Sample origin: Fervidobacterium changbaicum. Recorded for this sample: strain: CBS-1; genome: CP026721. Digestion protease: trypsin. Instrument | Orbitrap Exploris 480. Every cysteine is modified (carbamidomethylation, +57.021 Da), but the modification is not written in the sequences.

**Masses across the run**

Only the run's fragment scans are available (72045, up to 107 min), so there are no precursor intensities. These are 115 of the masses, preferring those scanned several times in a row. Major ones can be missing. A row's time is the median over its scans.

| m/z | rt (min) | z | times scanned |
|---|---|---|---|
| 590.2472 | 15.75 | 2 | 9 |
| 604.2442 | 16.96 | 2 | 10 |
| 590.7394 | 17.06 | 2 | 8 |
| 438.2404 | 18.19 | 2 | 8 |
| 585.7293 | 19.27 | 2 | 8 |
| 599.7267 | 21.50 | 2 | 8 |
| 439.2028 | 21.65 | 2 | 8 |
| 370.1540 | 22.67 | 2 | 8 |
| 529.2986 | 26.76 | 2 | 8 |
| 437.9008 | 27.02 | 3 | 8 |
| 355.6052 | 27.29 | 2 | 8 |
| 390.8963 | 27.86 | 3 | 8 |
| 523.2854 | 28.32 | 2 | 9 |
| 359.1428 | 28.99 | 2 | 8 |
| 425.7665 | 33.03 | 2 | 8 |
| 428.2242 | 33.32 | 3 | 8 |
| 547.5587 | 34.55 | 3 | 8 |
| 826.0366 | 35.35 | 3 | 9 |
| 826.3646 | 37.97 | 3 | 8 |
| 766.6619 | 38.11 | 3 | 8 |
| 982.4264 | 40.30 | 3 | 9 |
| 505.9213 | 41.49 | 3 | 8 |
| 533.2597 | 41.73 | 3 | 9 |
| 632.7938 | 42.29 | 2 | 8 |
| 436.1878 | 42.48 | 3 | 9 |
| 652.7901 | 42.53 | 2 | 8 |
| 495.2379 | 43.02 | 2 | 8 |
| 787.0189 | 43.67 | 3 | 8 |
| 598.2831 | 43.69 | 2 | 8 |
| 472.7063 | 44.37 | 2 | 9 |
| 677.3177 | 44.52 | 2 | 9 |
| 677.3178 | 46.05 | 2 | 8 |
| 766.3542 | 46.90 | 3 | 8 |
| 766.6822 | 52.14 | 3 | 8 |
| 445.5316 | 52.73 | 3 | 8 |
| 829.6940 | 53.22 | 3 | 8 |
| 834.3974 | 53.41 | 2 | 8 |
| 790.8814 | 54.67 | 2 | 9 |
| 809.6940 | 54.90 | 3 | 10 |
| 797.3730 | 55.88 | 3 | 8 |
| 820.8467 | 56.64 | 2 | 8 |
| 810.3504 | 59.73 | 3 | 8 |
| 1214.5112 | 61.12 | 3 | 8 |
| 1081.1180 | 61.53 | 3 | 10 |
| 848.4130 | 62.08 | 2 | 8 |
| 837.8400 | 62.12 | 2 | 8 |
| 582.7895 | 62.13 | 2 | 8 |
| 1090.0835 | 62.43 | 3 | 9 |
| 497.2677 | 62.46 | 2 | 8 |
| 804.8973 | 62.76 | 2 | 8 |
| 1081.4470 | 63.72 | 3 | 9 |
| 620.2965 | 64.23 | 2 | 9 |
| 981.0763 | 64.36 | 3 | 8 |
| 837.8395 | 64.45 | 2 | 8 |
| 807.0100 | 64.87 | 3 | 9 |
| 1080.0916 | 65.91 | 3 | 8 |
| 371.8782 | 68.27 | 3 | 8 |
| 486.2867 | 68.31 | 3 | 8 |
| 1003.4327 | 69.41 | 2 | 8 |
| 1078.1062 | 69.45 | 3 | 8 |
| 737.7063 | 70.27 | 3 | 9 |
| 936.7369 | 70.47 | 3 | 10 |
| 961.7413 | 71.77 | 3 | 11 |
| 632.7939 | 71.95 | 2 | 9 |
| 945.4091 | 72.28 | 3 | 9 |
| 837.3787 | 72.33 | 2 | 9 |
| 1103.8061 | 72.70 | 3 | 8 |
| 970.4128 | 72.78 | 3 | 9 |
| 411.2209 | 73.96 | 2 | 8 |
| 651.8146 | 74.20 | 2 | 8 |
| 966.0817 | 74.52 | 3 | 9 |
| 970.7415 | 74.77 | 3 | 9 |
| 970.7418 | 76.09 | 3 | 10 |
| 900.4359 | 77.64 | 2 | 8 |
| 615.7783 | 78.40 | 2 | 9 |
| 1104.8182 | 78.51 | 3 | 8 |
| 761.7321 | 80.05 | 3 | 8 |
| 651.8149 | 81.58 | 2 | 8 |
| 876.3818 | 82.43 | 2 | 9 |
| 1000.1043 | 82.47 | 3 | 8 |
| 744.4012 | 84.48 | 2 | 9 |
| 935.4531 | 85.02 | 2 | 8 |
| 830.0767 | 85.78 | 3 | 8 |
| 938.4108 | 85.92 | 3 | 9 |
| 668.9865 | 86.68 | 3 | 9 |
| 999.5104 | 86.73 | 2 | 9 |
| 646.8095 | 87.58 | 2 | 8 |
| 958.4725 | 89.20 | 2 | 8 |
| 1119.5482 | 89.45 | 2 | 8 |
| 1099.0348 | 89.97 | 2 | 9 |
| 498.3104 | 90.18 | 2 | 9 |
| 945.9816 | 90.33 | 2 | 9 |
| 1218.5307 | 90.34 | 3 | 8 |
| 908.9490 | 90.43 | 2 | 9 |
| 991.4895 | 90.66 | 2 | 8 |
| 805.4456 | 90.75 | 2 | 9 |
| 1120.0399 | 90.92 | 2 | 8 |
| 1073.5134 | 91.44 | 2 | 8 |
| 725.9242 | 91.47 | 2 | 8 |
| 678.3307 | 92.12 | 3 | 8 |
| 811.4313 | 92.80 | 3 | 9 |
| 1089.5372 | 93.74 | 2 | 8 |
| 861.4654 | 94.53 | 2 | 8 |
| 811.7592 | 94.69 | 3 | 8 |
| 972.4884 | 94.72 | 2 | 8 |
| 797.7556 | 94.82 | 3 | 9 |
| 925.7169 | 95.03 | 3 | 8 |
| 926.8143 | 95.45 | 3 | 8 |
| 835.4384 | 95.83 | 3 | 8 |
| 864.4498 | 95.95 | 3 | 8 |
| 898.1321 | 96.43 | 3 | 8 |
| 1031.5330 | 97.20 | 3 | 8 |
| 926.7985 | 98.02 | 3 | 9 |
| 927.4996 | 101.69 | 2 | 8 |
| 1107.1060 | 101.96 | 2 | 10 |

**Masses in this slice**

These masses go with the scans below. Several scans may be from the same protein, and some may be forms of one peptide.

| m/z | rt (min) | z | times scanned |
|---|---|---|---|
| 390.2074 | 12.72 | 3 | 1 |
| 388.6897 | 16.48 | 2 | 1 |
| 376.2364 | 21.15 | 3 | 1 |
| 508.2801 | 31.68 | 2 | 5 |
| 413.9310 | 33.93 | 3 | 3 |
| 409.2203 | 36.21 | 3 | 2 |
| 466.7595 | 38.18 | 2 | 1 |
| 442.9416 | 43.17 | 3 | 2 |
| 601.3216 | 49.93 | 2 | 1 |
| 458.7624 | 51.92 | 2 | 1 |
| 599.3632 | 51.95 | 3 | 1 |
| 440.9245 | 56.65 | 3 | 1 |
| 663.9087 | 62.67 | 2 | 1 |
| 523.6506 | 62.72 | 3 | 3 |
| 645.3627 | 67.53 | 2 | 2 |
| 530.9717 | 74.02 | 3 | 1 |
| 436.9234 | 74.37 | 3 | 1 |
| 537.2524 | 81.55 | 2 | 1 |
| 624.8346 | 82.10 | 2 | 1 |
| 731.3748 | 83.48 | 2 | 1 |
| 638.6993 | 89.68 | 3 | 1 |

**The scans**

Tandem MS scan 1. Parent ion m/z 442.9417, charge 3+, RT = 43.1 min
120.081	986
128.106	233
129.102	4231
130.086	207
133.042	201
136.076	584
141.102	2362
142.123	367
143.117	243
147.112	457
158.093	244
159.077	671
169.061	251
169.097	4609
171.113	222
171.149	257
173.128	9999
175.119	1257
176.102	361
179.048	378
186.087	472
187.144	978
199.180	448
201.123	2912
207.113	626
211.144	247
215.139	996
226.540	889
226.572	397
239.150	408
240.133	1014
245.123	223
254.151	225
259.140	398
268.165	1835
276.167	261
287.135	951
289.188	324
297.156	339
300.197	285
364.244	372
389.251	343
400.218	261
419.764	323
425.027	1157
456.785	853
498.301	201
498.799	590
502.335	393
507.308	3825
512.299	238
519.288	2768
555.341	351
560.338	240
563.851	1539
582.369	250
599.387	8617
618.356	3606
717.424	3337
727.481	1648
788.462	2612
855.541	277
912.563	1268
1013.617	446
Top candidate: SLITGQKPLITR
Posterior probability: 99%
Other possibilities: n/a
Matched peaks:
173.128	a_2
599.387	y_5
507.308	y_9^2
201.123	b_2
727.481	y_6
563.851	y_10^2
912.563	y_8
175.119	y_1
215.139	IT internal
187.144	IT-CO internal
287.135	TGQ internal
456.785	y_8^2
159.077	TG internal
498.799	y_9-NH3^2
186.087	GQ internal
1013.617	y_9
259.140	y_2-NH3
502.335	y_4
364.244	y_6^2
555.341	y_10-NH3^2
389.251	y_3
419.764	y_7-NH3^2
300.197	y_5^2
855.541	y_7
400.218	ITGQ internal
276.167	y_2
211.144	PL internal
158.093	y_1-NH3
498.301	y_9-H2O^2

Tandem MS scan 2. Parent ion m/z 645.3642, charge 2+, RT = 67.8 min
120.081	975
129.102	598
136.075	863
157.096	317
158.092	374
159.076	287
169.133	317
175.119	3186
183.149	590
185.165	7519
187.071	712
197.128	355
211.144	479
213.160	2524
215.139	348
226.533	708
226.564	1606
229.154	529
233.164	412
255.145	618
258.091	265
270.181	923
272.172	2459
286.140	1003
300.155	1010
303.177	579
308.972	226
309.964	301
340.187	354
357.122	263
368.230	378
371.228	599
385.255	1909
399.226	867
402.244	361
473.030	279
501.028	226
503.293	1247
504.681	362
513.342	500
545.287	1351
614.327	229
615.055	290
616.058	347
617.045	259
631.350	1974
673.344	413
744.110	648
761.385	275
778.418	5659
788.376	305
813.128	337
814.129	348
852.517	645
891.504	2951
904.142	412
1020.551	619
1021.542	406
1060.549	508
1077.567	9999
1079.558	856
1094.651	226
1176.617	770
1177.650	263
Top candidate: LVGEIFQTVQR
Posterior probability: 99%
Other possibilities: n/a
Matched peaks:
1077.567	y_9
185.165	a_2
778.418	y_6
175.119	y_1
891.504	y_7
213.160	b_2
631.350	y_5
503.293	y_4
300.155	GEI internal
286.140	VGE internal
120.081	immonium F
270.181	b_3
399.226	b_4
187.071	GE internal
1020.551	y_8
371.228	a_4
129.102	VG-CO internal
303.177	y_2
1060.549	y_9-NH3
158.092	y_1-NH3
402.244	y_3
157.096	VG internal
159.076	GE-CO internal
761.385	y_6-NH3
614.327	y_5-NH3

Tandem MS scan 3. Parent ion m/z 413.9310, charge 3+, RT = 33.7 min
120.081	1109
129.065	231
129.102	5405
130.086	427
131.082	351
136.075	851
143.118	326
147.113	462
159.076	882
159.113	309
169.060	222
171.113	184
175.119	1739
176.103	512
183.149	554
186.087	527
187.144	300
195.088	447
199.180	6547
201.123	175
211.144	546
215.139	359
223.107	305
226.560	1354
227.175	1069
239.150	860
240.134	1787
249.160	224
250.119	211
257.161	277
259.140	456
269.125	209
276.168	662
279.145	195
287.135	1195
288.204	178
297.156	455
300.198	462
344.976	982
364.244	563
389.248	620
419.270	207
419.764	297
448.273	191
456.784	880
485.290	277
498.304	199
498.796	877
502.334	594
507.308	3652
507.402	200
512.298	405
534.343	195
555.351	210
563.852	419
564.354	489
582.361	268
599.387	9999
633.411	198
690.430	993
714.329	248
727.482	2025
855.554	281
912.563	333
Relative to scan 1, this peptide measures about 87.03 Da lighter. Recurring here: that scan's y_5, y_5^2, y_6, y_6^2, y_8, y_8^2, y_9^2 and y_10^2.
Top candidate: LITGQKPLITR
Posterior probability: 99%
Other possibilities: n/a
Matched peaks:
599.387	y_5
199.180	a_2
507.308	y_9^2
727.482	y_6
175.119	y_1
287.135	TGQ internal
227.175	b_2
159.076	TG internal
456.784	y_8^2
498.796	y_9-NH3^2
276.168	y_2
389.248	y_3
502.334	y_4
364.244	y_6^2
183.149	PL-CO internal
211.144	PL internal
186.087	GQ internal
564.354	y_10^2 iso1
300.198	y_5^2
259.140	y_2-NH3
563.852	y_10^2
215.139	IT internal
131.082	TG-CO internal
912.563	y_8
187.144	IT-CO internal
419.764	y_7-NH3^2
257.161	QK internal
582.361	y_5-NH3
269.125	TGQ-H2O internal
419.270	y_7-H2O^2
498.304	y_9-H2O^2
448.273	y_8-NH3^2

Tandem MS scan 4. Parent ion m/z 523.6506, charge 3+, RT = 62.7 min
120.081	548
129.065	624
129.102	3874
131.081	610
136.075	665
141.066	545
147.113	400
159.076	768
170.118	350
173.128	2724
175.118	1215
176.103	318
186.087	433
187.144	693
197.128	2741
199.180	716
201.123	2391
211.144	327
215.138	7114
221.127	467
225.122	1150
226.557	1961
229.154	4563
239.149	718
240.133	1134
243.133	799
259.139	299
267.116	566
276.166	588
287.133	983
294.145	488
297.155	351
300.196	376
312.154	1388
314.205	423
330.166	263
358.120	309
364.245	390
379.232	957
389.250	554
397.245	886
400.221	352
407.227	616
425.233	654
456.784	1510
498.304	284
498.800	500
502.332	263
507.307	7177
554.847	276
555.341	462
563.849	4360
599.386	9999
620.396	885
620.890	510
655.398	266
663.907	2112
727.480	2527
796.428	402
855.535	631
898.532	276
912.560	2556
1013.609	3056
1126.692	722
Relative to scan 1, the neutral mass is about 242.13 Da heavier. The peaks in common include that scan's y_6, y_6^2, y_7, y_8, y_8^2, y_9, y_9^2 and y_10^2.
Top candidate: ELSLITGQKPLITR
Posterior probability: 99%
Other possibilities: n/a
Matched peaks:
599.386	y_5
507.307	y_9^2
215.138	a_2
563.849	y_10^2
1013.609	y_9
173.128	LS-CO internal
912.560	y_8
727.480	y_6
201.123	LS internal
663.907	y_12^2
456.784	y_8^2
312.154	b_3-H2O
175.118	y_1
225.122	b_2-H2O
287.133	TGQ internal
620.396	y_11^2
243.133	b_2
159.076	TG internal
1126.692	y_10
425.233	b_4-H2O
855.535	y_7
131.081	TG-CO internal
276.166	y_2
389.250	y_3
141.066	TG-H2O internal
498.800	y_9-NH3^2
555.341	y_10-NH3^2
186.087	GQ internal
314.205	LSL internal
364.245	y_6^2
300.196	y_5^2
400.221	ITGQ internal
211.144	PL internal
259.139	y_2-NH3
498.304	y_9-H2O^2
554.847	y_10-H2O^2
655.398	y_12-NH3^2
330.166	b_3
502.332	y_4

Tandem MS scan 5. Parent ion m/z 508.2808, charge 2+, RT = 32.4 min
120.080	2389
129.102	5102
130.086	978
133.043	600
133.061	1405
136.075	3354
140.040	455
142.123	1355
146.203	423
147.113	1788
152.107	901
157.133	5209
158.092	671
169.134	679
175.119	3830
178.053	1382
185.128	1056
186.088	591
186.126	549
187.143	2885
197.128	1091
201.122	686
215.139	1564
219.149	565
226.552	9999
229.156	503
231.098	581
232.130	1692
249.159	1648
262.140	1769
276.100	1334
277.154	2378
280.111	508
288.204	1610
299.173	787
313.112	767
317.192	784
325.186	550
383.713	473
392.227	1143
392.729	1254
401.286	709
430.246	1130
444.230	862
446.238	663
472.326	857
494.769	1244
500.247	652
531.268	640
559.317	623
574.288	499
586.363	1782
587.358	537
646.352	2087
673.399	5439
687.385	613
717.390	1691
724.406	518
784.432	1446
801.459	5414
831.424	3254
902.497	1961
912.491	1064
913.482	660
Top candidate: ALNASIEAAR
Posterior probability: 99%
Other possibilities: n/a
Matched peaks:
157.133	a_2
175.119	y_1
831.424	y_8
646.352	y_6
717.390	y_7
185.128	b_2
299.173	b_3
317.192	y_3
158.092	y_1-NH3
446.238	y_4
559.317	y_5

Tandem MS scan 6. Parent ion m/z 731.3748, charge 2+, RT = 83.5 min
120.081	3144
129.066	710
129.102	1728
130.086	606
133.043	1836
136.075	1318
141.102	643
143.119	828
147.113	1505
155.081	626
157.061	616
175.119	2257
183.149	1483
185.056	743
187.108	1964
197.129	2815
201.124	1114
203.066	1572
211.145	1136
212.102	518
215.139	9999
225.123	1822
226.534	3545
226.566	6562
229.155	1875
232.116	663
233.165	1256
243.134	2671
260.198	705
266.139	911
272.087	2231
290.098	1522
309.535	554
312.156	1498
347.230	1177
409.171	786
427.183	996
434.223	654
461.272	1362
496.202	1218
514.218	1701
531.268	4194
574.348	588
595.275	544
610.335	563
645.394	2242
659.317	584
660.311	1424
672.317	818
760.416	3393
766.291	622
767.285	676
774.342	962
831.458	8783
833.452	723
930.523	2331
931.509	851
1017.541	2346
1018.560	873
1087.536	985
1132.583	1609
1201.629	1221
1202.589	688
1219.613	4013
Top candidate: ELSDSVADALNSIK
Posterior probability: 99%
Other possibilities: n/a
Matched peaks:
215.139	a_2
831.458	y_8
1219.613	y_12
760.416	y_7
243.134	b_2
930.523	y_9
645.394	y_6
272.087	SDS-H2O internal
187.108	SV internal
225.123	b_2-H2O
129.102	y_1-H2O
514.218	b_5-H2O
1132.583	y_11
203.066	SD internal
290.098	SDS internal
147.113	y_1
312.156	b_3-H2O
461.272	y_4
347.230	y_3
201.124	LS internal
427.183	b_4-H2O
185.056	SD-H2O internal
260.198	y_2
1202.589	y_12-NH3
130.086	y_1-NH3
574.348	y_5

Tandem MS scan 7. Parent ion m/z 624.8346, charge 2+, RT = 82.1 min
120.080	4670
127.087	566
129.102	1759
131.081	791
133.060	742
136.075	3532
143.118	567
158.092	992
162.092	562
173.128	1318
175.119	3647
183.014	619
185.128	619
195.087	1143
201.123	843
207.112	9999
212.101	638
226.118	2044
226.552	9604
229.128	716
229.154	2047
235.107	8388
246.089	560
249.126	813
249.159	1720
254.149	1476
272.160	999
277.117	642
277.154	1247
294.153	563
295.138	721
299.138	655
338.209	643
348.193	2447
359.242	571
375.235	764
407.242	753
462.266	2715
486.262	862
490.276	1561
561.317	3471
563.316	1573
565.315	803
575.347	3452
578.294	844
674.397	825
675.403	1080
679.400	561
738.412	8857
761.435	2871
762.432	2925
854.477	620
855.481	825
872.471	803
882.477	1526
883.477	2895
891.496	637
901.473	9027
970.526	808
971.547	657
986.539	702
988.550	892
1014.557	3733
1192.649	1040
Top candidate: SFLYYISTVR
Posterior probability: 99%
Other possibilities: n/a
Matched peaks:
207.112	a_2
901.473	y_7
738.412	y_6
235.107	b_2
120.080	immonium F
1014.557	y_8
175.119	y_1
136.075	immonium Y
575.347	y_5
462.266	y_4
348.193	b_3
249.159	LY-CO internal
173.128	IS-CO internal
277.154	LY internal
158.092	y_1-NH3
201.123	IS internal
375.235	y_3
Another precursor seems to contribute: GTIVGHIGFPQSIAMIAR/3 at m/z 623.35, with b_3 272.160, y_3 359.242, y_4 490.276, y_5 561.317, y_6 674.397, y_7 761.435, b_9 882.477, y_9 986.539

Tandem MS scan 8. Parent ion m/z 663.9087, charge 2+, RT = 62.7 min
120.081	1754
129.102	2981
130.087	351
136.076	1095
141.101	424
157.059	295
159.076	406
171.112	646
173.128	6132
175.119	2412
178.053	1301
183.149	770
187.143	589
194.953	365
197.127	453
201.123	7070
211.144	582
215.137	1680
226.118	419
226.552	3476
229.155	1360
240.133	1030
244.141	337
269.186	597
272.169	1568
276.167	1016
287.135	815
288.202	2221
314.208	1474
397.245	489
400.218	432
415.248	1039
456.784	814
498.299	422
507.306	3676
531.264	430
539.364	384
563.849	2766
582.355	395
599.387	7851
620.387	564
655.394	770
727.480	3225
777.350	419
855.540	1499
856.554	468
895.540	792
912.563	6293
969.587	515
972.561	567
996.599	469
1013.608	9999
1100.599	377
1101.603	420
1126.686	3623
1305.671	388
The same neutral mass as scan 1, in a different charge state, but 20 min later. Shared peaks include that scan's y_5, y_6, y_7, y_8, y_8^2, y_9, y_9^2 and y_10^2.
Top candidate: SLITGQKPLITR
Posterior probability: 99%
Other possibilities: n/a
Matched peaks:
1013.608	y_9
599.387	y_5
201.123	b_2
912.563	y_8
173.128	a_2
507.306	y_9^2
1126.686	y_10
727.480	y_6
563.849	y_10^2
175.119	y_1
215.137	IT internal
855.540	y_7
314.208	b_3
276.167	y_2
287.135	TGQ internal
456.784	y_8^2
895.540	y_8-NH3
183.149	PL-CO internal
655.394	p-NH3^2
187.143	IT-CO internal
211.144	PL internal
620.387	y_11^2
397.245	b_4-H2O
197.127	IT-H2O internal
400.218	ITGQ internal
498.299	y_9-H2O^2
159.076	TG internal
582.355	y_5-NH3

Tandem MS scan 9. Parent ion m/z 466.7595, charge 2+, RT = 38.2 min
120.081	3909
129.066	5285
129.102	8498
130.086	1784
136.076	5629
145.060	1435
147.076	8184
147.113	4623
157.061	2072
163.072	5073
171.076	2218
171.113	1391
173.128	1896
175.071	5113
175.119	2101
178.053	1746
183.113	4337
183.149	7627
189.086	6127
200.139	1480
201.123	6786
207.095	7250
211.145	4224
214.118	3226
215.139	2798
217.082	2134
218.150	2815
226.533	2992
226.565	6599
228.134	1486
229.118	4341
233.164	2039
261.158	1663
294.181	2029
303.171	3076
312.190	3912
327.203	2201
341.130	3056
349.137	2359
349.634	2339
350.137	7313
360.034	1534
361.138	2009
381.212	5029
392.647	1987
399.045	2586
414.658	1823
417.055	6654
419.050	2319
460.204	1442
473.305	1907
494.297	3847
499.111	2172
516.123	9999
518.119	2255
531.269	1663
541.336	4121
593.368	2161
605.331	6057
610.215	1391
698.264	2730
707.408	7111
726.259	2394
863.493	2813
Top candidate: EVVPTLM[Oxidation]K
Posterior probability: 90%
Other possibilities: n/a
Matched peaks:
129.102	y_1-H2O
201.123	a_2
605.331	y_5
147.113	y_1
229.118	b_2
541.336	y_5-CH4SO
303.171	y_5^2
130.086	y_1-NH3

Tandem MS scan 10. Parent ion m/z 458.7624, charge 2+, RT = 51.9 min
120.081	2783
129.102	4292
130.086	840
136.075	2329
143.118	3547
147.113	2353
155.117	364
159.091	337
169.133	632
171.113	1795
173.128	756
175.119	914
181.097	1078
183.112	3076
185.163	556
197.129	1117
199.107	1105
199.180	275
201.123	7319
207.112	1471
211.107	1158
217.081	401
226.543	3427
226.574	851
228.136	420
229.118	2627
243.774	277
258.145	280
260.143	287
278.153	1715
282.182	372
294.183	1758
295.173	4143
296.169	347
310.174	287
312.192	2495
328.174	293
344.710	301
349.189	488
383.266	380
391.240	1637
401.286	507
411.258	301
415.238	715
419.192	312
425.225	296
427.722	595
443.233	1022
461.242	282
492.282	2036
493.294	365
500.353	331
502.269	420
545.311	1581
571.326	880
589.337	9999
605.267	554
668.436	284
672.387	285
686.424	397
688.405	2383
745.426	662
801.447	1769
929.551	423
Relative to scan 9, this peptide measures about 15.99 Da lighter. Recurring here: scan 9's b_2 and y_1. Moved by the same mass, divided by the ion's charge: that scan's y_5 to 589.337, y_5^2 to 295.173.
Top candidate: EVVPTLMK
Posterior probability: 99%
Other possibilities: n/a
Matched peaks:
589.337	y_5
201.123	a_2
129.102	y_1-H2O
295.173	y_5^2
229.118	b_2
312.192	PTL internal
688.405	y_6
147.113	y_1
492.282	y_4
171.113	PT-CO internal
294.183	PTL-H2O internal
278.153	y_2
391.240	y_3
211.107	b_2-H2O
197.129	VP internal
199.107	PT internal
181.097	PT-H2O internal
443.233	PTLM internal
571.326	y_5-H2O
130.086	y_1-NH3
169.133	VP-CO internal
344.710	y_6^2
411.258	VPTL internal
310.174	b_3-H2O
260.143	y_2-H2O

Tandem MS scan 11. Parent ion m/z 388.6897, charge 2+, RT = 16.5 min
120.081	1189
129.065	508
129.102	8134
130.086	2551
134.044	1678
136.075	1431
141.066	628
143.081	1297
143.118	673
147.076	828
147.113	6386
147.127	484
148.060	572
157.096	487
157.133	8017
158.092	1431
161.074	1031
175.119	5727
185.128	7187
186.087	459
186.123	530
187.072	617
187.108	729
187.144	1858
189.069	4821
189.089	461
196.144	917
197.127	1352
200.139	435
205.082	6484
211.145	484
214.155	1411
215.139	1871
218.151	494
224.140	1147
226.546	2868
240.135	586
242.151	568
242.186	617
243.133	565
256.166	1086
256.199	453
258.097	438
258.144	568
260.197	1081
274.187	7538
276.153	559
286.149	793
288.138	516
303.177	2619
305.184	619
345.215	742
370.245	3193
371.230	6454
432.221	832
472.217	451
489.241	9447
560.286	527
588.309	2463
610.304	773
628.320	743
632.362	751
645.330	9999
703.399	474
Top candidate: MGVGEGAR
Posterior probability: 99%
Other possibilities: n/a
Matched peaks:
645.330	y_7
489.241	y_5
175.119	y_1
189.069	b_2
303.177	y_3
588.309	y_6
158.092	y_1-NH3
161.074	a_2
432.221	y_4
286.149	y_3-NH3
288.138	b_3
472.217	y_5-NH3

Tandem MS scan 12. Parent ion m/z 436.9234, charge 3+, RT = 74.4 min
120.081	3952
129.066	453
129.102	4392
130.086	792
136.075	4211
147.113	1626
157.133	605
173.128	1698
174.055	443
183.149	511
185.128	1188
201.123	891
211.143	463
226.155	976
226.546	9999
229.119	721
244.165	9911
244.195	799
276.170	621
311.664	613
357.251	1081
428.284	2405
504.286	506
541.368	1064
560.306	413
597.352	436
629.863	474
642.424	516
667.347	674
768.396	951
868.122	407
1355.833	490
Top candidate: FKIDYTLALPK
Posterior probability: 99%
Other possibilities: n/a
Matched peaks:
244.165	y_2
129.102	y_1-H2O
136.075	immonium Y
120.081	immonium F
428.284	y_4
147.113	y_1
185.128	LA internal
357.251	y_3
541.368	y_5
226.155	y_2-H2O
768.396	b_6
201.123	ID-CO internal
130.086	y_1-NH3
229.119	ID internal
667.347	b_5
276.170	b_2
157.133	LA-CO internal
642.424	y_6
183.149	LP-CO internal
504.286	b_4
211.143	LP internal

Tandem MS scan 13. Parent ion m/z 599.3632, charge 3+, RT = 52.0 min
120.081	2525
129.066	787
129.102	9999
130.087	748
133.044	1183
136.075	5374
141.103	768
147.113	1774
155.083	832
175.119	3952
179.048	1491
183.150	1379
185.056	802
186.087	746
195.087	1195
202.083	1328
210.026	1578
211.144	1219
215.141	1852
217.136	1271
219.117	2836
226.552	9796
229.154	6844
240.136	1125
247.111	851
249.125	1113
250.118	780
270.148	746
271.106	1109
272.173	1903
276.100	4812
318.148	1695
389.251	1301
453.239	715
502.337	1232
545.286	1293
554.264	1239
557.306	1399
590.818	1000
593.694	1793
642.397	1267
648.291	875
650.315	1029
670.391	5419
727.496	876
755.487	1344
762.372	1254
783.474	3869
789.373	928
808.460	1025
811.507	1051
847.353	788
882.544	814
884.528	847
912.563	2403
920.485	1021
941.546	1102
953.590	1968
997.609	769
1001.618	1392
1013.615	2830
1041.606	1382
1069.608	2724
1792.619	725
Against scan 4, the neutral mass is about 227.14 Da heavier. The peaks in common include scan 4's y_1, y_3, y_4, y_6, y_8 and y_9. Shifted by that mass: that scan's b_3 to 557.306 (b_5 here).
Top candidate: ARELSLITGQKPLITR
Posterior probability: 99%
Other possibilities: n/a
Matched peaks:
670.391	b_6
175.119	y_1
783.474	b_7
1013.615	y_9
1069.608	b_10
912.563	y_8
593.694	p-NH3^3
557.306	b_5
1041.606	a_10
389.251	y_3
642.397	a_6
502.337	y_4
941.546	b_9
727.496	y_6
884.528	b_8
270.148	b_5-H2O^2
453.239	b_4-NH3

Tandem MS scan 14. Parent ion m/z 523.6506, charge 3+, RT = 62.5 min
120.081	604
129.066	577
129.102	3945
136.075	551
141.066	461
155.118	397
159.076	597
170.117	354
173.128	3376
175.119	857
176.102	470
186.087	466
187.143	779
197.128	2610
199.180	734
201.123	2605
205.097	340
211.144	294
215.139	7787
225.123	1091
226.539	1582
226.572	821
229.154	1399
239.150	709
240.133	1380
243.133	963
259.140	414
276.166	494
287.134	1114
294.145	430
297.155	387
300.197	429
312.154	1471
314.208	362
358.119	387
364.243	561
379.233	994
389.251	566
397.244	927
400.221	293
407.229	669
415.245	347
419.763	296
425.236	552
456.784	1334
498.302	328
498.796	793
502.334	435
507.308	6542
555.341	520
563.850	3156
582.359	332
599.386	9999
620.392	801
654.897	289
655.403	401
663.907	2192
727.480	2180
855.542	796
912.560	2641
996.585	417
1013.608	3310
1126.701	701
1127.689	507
Same precursor as scan 4 and at about the same time. The peaks in common include scan 4's y_8, y_8^2, y_9, y_9^2, y_10, y_10^2, y_11^2 and y_12^2.
Top candidate: ELSLITGQKPLITR
Posterior probability: 99%
Other possibilities: n/a
Matched peaks:
599.386	y_5
215.139	a_2
507.308	y_9^2
173.128	LS-CO internal
1013.608	y_9
563.850	y_10^2
912.560	y_8
201.123	LS internal
663.907	y_12^2
727.480	y_6
312.154	b_3-H2O
456.784	y_8^2
287.134	TGQ internal
225.123	b_2-H2O
243.133	b_2
175.119	y_1
620.392	y_11^2
855.542	y_7
498.796	y_9-NH3^2
1126.701	y_10
159.076	TG internal
389.251	y_3
364.243	y_6^2
425.236	b_4-H2O
555.341	y_10-NH3^2
276.166	y_2
186.087	GQ internal
141.066	TG-H2O internal
502.334	y_4
300.197	y_5^2
996.585	y_9-NH3
259.140	y_2-NH3
655.403	y_12-H2O^2 iso1
314.208	LSL internal
582.359	y_5-NH3
498.302	y_9-H2O^2
419.763	y_7-NH3^2
211.144	PL internal
400.221	ITGQ internal
654.897	y_12-H2O^2

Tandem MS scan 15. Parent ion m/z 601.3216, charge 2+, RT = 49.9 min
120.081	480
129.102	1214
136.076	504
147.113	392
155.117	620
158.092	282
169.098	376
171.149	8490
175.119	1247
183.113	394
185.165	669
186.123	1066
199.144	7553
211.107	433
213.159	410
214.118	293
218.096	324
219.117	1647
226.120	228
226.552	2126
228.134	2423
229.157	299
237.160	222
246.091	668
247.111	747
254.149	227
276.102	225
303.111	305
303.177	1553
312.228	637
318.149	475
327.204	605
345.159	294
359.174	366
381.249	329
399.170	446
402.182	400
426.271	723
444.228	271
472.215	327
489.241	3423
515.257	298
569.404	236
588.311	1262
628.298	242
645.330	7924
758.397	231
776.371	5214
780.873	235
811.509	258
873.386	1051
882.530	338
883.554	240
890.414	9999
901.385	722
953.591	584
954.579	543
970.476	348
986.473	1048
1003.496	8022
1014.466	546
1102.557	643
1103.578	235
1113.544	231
Relative to scan 11, this peptide measures about 425.26 Da heavier. The peaks in common include that scan's y_1, y_3, y_5, y_6 and y_7.
Top candidate: VVINMGVGEGAR
Posterior probability: 99%
Other possibilities: n/a
Matched peaks:
890.414	y_9
171.149	a_2
1003.496	y_10
645.330	y_7
199.144	b_2
776.371	y_8
489.241	y_5
228.134	IN internal
303.177	y_3
588.311	y_6
175.119	y_1
873.386	y_9-NH3
986.473	y_10-NH3
426.271	b_4
185.165	VI-CO internal
246.091	NM internal
1102.557	y_11
312.228	b_3
327.204	VIN internal
213.159	VI internal
402.182	NMGV internal
359.174	INM internal
472.215	y_5-NH3
218.096	NM-CO internal
303.111	NMG internal
345.159	MGVG internal
214.118	GVG internal
158.092	y_1-NH3
628.298	y_7-NH3

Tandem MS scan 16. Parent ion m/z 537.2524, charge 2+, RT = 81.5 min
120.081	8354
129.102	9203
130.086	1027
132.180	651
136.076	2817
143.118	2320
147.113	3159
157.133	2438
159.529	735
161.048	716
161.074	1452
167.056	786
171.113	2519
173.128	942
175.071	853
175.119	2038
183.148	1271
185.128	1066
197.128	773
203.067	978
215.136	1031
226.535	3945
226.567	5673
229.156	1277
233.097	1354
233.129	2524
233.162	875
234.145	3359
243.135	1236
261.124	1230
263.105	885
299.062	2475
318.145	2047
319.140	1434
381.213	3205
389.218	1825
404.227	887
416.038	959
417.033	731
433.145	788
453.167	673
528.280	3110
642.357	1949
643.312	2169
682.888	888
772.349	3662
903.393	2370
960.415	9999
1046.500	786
Top candidate: LGMEDFFSK
Posterior probability: 99%
Other possibilities: n/a
Matched peaks:
960.415	y_8
129.102	y_1-H2O
120.081	immonium F
772.349	y_6
234.145	y_2
381.213	y_3
147.113	y_1
528.280	y_4
171.113	b_2
903.393	y_7
143.118	a_2
643.312	y_5
130.086	y_1-NH3
263.105	DF internal

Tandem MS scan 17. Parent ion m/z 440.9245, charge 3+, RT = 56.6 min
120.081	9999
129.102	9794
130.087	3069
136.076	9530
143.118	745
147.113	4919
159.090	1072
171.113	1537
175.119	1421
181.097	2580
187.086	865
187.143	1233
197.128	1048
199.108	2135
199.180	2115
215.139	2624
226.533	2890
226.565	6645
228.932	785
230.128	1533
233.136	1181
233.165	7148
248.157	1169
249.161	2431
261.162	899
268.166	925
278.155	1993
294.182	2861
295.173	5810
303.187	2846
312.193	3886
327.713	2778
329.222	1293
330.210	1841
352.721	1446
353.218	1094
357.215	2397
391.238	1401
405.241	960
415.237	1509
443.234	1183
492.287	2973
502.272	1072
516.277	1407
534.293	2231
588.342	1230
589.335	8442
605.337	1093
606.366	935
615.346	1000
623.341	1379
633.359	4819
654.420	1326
Against scan 10, the neutral mass is about 404.24 Da heavier. The peaks in common include scan 10's y_1, y_2, y_3, y_4, y_5 and y_5^2. Shifted by that mass: scan 10's b_2 to 633.359 (b_5 here).
Top candidate: YLKEVVPTLMK
Posterior probability: 99%
Other possibilities: n/a
Matched peaks:
129.102	y_1-H2O
136.076	immonium Y
589.335	y_5
295.173	y_5^2
147.113	y_1
633.359	b_5
312.193	PTL internal
130.087	y_1-NH3
492.287	y_4
294.182	PTL-H2O internal
249.161	a_2
357.215	KEV internal
534.293	b_4
278.155	y_2
415.237	b_7^2
516.277	b_4-H2O
391.238	y_3
443.234	PTLM internal
615.346	b_5-H2O

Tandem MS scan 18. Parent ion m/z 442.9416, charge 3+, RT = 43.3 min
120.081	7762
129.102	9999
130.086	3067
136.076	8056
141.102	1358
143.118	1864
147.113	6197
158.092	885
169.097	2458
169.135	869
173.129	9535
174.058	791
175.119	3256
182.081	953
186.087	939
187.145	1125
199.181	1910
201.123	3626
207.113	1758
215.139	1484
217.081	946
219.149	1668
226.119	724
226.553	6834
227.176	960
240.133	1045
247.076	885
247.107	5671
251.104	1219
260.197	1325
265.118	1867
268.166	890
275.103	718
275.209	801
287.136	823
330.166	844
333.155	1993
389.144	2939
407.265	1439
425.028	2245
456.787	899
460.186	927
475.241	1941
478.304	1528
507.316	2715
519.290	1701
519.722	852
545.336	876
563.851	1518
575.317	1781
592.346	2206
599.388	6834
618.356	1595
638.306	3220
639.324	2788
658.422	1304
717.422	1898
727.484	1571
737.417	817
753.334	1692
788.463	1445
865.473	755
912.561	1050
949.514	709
The same neutral mass as scan 8, at another charge, but 19 min earlier. Shared peaks include scan 8's b_2, y_1, y_5, y_6, y_8, y_8^2, y_9^2 and y_10^2.
Top candidate: SLITGQKPLITR
Posterior probability: 99%
Other possibilities: n/a
Matched peaks:
173.129	a_2
599.388	y_5
201.123	b_2
175.119	y_1
507.316	y_9^2
727.484	y_6
563.851	y_10^2
912.561	y_8
456.787	y_8^2
158.092	y_1-NH3
287.136	TGQ internal

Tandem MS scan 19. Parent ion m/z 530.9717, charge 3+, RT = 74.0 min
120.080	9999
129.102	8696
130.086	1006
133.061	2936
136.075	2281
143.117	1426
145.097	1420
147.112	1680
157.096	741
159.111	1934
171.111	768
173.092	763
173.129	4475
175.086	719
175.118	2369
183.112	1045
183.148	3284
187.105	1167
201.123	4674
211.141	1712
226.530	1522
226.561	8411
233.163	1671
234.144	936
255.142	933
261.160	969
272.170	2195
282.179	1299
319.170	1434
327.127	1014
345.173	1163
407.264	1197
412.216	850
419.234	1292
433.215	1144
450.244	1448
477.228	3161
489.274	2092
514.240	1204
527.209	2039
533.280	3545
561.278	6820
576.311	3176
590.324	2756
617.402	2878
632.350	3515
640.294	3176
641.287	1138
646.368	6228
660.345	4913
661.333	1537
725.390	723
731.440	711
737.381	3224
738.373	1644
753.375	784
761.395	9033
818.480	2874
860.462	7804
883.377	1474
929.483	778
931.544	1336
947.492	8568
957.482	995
Top candidate: RFEQVISNPLFLK
Posterior probability: 99%
Other possibilities: n/a
Matched peaks:
120.080	immonium F
129.102	y_1-H2O
860.462	b_7
561.278	b_4
660.345	b_5
632.350	a_5
617.402	y_5
818.480	y_7
147.112	y_1
931.544	y_8
407.264	y_3
433.215	b_3
130.086	y_1-NH3
957.482	b_8-NH3
412.216	ISNP internal
731.440	y_6
Another precursor seems to contribute: LSVDLNFPR/2 at m/z 530.79, with y_1 175.118, b_2 201.123, y_2 272.170, y_4 533.280, y_5 646.368, y_6 761.395, y_8 947.492

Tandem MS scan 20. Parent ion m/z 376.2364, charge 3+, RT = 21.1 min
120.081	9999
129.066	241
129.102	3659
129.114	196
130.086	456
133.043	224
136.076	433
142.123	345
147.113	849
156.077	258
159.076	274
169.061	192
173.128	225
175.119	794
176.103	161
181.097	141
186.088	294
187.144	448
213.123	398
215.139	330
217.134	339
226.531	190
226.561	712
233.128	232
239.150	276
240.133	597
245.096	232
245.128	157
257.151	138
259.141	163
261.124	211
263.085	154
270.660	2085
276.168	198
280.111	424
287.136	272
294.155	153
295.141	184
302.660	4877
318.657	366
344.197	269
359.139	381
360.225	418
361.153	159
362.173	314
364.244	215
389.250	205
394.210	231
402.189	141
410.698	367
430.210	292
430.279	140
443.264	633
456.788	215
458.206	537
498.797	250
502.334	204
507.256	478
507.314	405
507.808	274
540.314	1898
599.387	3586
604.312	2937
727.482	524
Against scan 3, this peptide measures about 113.08 Da lighter. Shared peaks include scan 3's y_1, y_2, y_3, y_4, y_5, y_6, y_6^2 and y_8^2.
Top candidate: ITGQKPLITR
Posterior probability: 99%
Other possibilities: n/a
Matched peaks:
599.387	y_5
175.119	y_1
727.482	y_6
187.144	a_2
215.139	b_2
498.797	y_9-NH3^2
456.788	y_8^2
364.244	y_6^2
389.250	y_3
502.334	y_4
276.168	y_2
129.114	immonium R
259.141	y_2-NH3

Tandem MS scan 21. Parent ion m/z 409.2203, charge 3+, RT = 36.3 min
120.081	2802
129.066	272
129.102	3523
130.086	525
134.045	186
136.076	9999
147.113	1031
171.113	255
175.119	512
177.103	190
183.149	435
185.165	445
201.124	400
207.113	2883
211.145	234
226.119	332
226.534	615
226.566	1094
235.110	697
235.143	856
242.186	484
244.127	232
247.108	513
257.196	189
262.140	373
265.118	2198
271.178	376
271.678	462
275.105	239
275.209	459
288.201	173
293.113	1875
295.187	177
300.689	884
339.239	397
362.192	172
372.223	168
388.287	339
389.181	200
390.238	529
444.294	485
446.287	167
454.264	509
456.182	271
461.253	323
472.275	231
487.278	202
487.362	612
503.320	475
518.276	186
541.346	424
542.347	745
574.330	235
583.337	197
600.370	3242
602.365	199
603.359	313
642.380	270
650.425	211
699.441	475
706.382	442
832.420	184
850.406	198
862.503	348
Top candidate: AYEYVPLKDK
Posterior probability: 99%
Other possibilities: n/a
Matched peaks:
136.076	immonium Y
129.102	y_1-H2O
600.370	y_5
207.113	a_2
265.118	YE-CO internal
293.113	YE internal
147.113	y_1
300.689	y_5^2
235.110	b_2
390.238	y_3
130.086	y_1-NH3
454.264	PLKD internal
242.186	LK internal
699.441	y_6
503.320	y_4
183.149	PL-CO internal
339.239	PLK internal
262.140	y_2
862.503	y_7
275.105	YE-H2O internal
211.145	PL internal
244.127	y_2-H2O
372.223	y_3-H2O

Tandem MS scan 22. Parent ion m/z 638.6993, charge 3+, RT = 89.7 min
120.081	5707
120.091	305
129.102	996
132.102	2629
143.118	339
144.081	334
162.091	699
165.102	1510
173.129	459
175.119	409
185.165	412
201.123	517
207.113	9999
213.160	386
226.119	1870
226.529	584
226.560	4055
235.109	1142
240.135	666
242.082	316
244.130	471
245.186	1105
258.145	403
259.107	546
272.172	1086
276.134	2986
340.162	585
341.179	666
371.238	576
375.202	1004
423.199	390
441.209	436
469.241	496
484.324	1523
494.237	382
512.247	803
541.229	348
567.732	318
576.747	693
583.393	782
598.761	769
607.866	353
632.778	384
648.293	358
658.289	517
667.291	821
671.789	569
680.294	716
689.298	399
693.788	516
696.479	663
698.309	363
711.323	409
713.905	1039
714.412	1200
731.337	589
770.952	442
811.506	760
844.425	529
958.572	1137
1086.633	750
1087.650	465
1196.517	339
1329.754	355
Top candidate: FQVLPDKQFDLVLVPR
Posterior probability: 99%
Other possibilities: n/a
Matched peaks:
120.081	immonium F
276.134	b_2
484.324	y_4
714.412	y_12^2 iso1
958.572	y_8
272.172	y_2
713.905	y_12^2
375.202	b_3
583.393	y_5
811.506	y_7
1086.633	y_9
341.179	PDK internal
696.479	y_6
731.337	PDKQFD internal
371.238	y_3
259.107	b_2-NH3
469.241	PDKQ internal
175.119	y_1
1329.754	y_11
607.866	y_10^2

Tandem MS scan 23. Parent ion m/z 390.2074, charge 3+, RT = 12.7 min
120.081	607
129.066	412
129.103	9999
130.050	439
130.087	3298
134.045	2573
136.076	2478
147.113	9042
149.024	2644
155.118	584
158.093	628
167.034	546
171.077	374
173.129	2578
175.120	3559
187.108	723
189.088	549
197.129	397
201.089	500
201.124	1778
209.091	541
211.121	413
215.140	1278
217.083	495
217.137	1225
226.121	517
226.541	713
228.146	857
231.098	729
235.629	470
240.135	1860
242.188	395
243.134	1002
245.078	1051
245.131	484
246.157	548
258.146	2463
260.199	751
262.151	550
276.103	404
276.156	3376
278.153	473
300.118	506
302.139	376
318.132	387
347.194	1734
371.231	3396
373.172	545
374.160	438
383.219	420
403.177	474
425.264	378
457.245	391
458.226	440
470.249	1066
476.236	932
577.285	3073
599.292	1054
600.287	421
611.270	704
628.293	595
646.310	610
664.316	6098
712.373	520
Top candidate: NKDVIESHAR
Posterior probability: 90%
Other possibilities: n/a
Matched peaks:
175.120	y_1
470.249	y_4
599.292	y_5
228.146	y_2-H2O
158.093	y_1-NH3
246.157	y_2
712.373	y_6
226.121	b_2-NH3
235.629	y_4^2
383.219	y_3
457.245	b_4
171.077	b_3-NH3^2

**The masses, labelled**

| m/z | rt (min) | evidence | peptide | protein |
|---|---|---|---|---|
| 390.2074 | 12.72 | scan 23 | NKDVIESHAR | rplE |
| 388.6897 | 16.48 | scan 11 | MGVGEGAR | rplE |
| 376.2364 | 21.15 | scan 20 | ITGQKPLITR | rplE |
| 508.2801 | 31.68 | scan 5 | ALNASIEAAR | Chemotaxis protein (A0ABX5QQD9) |
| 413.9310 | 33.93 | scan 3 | LITGQKPLITR | rplE |
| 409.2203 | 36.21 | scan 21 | AYEYVPLKDK | rplE |
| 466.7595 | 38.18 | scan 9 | EVVPTLM[Oxidation]K | rplE |
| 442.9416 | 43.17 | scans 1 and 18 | SLITGQKPLITR | rplE |
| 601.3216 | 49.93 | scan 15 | VVINMGVGEGAR | rplE |
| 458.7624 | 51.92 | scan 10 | EVVPTLMK | rplE |
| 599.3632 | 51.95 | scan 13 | ARELSLITGQKPLITR | rplE |
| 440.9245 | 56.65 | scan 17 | YLKEVVPTLMK | rplE |
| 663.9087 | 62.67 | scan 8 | SLITGQKPLITR | rplE |
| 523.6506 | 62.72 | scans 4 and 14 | ELSLITGQKPLITR | rplE |
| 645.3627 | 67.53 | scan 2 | LVGEIFQTVQR | Chemotaxis protein (A0ABX5QQD9) |
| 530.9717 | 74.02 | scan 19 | RFEQVISNPLFLK | Polysaccharide pyruvyl transferase (A0ABX5QR02) |
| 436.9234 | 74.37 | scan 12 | FKIDYTLALPK | Polysaccharide pyruvyl transferase (A0ABX5QR02) |
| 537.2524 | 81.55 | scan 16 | LGMEDFFSK | Polysaccharide pyruvyl transferase (A0ABX5QR02) |
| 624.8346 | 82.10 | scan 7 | SFLYYISTVR | Polysaccharide pyruvyl transferase (A0ABX5QR02) |
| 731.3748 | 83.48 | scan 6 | ELSDSVADALNSIK | Chemotaxis protein (A0ABX5QQD9) |
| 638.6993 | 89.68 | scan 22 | FQVLPDKQFDLVLVPR | Polysaccharide pyruvyl transferase (A0ABX5QR02) |

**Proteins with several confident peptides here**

- Scans 1, 3, 4, 8, 9, 10, 11, 13, 14, 15, 17, 18, 20, 21 and 23: 11 peptides of Large ribosomal subunit protein uL5 (rplE, A0ABX5QRQ0). These scans cover residues 2-22 and 38-73 of its 184 residues.
- Scans 2, 5 and 6: 3 peptides of Chemotaxis protein (CBS1_00605, A0ABX5QQD9). These scans cover residues 139-148 and 183-207 of its 280 residues.
- Scans 7, 12, 16, 19 and 22: 5 peptides of Polysaccharide pyruvyl transferase (CBS1_03020, A0ABX5QR02). These scans cover residues 21-40, 81-90, 161-176 and 288-300 of its 326 residues.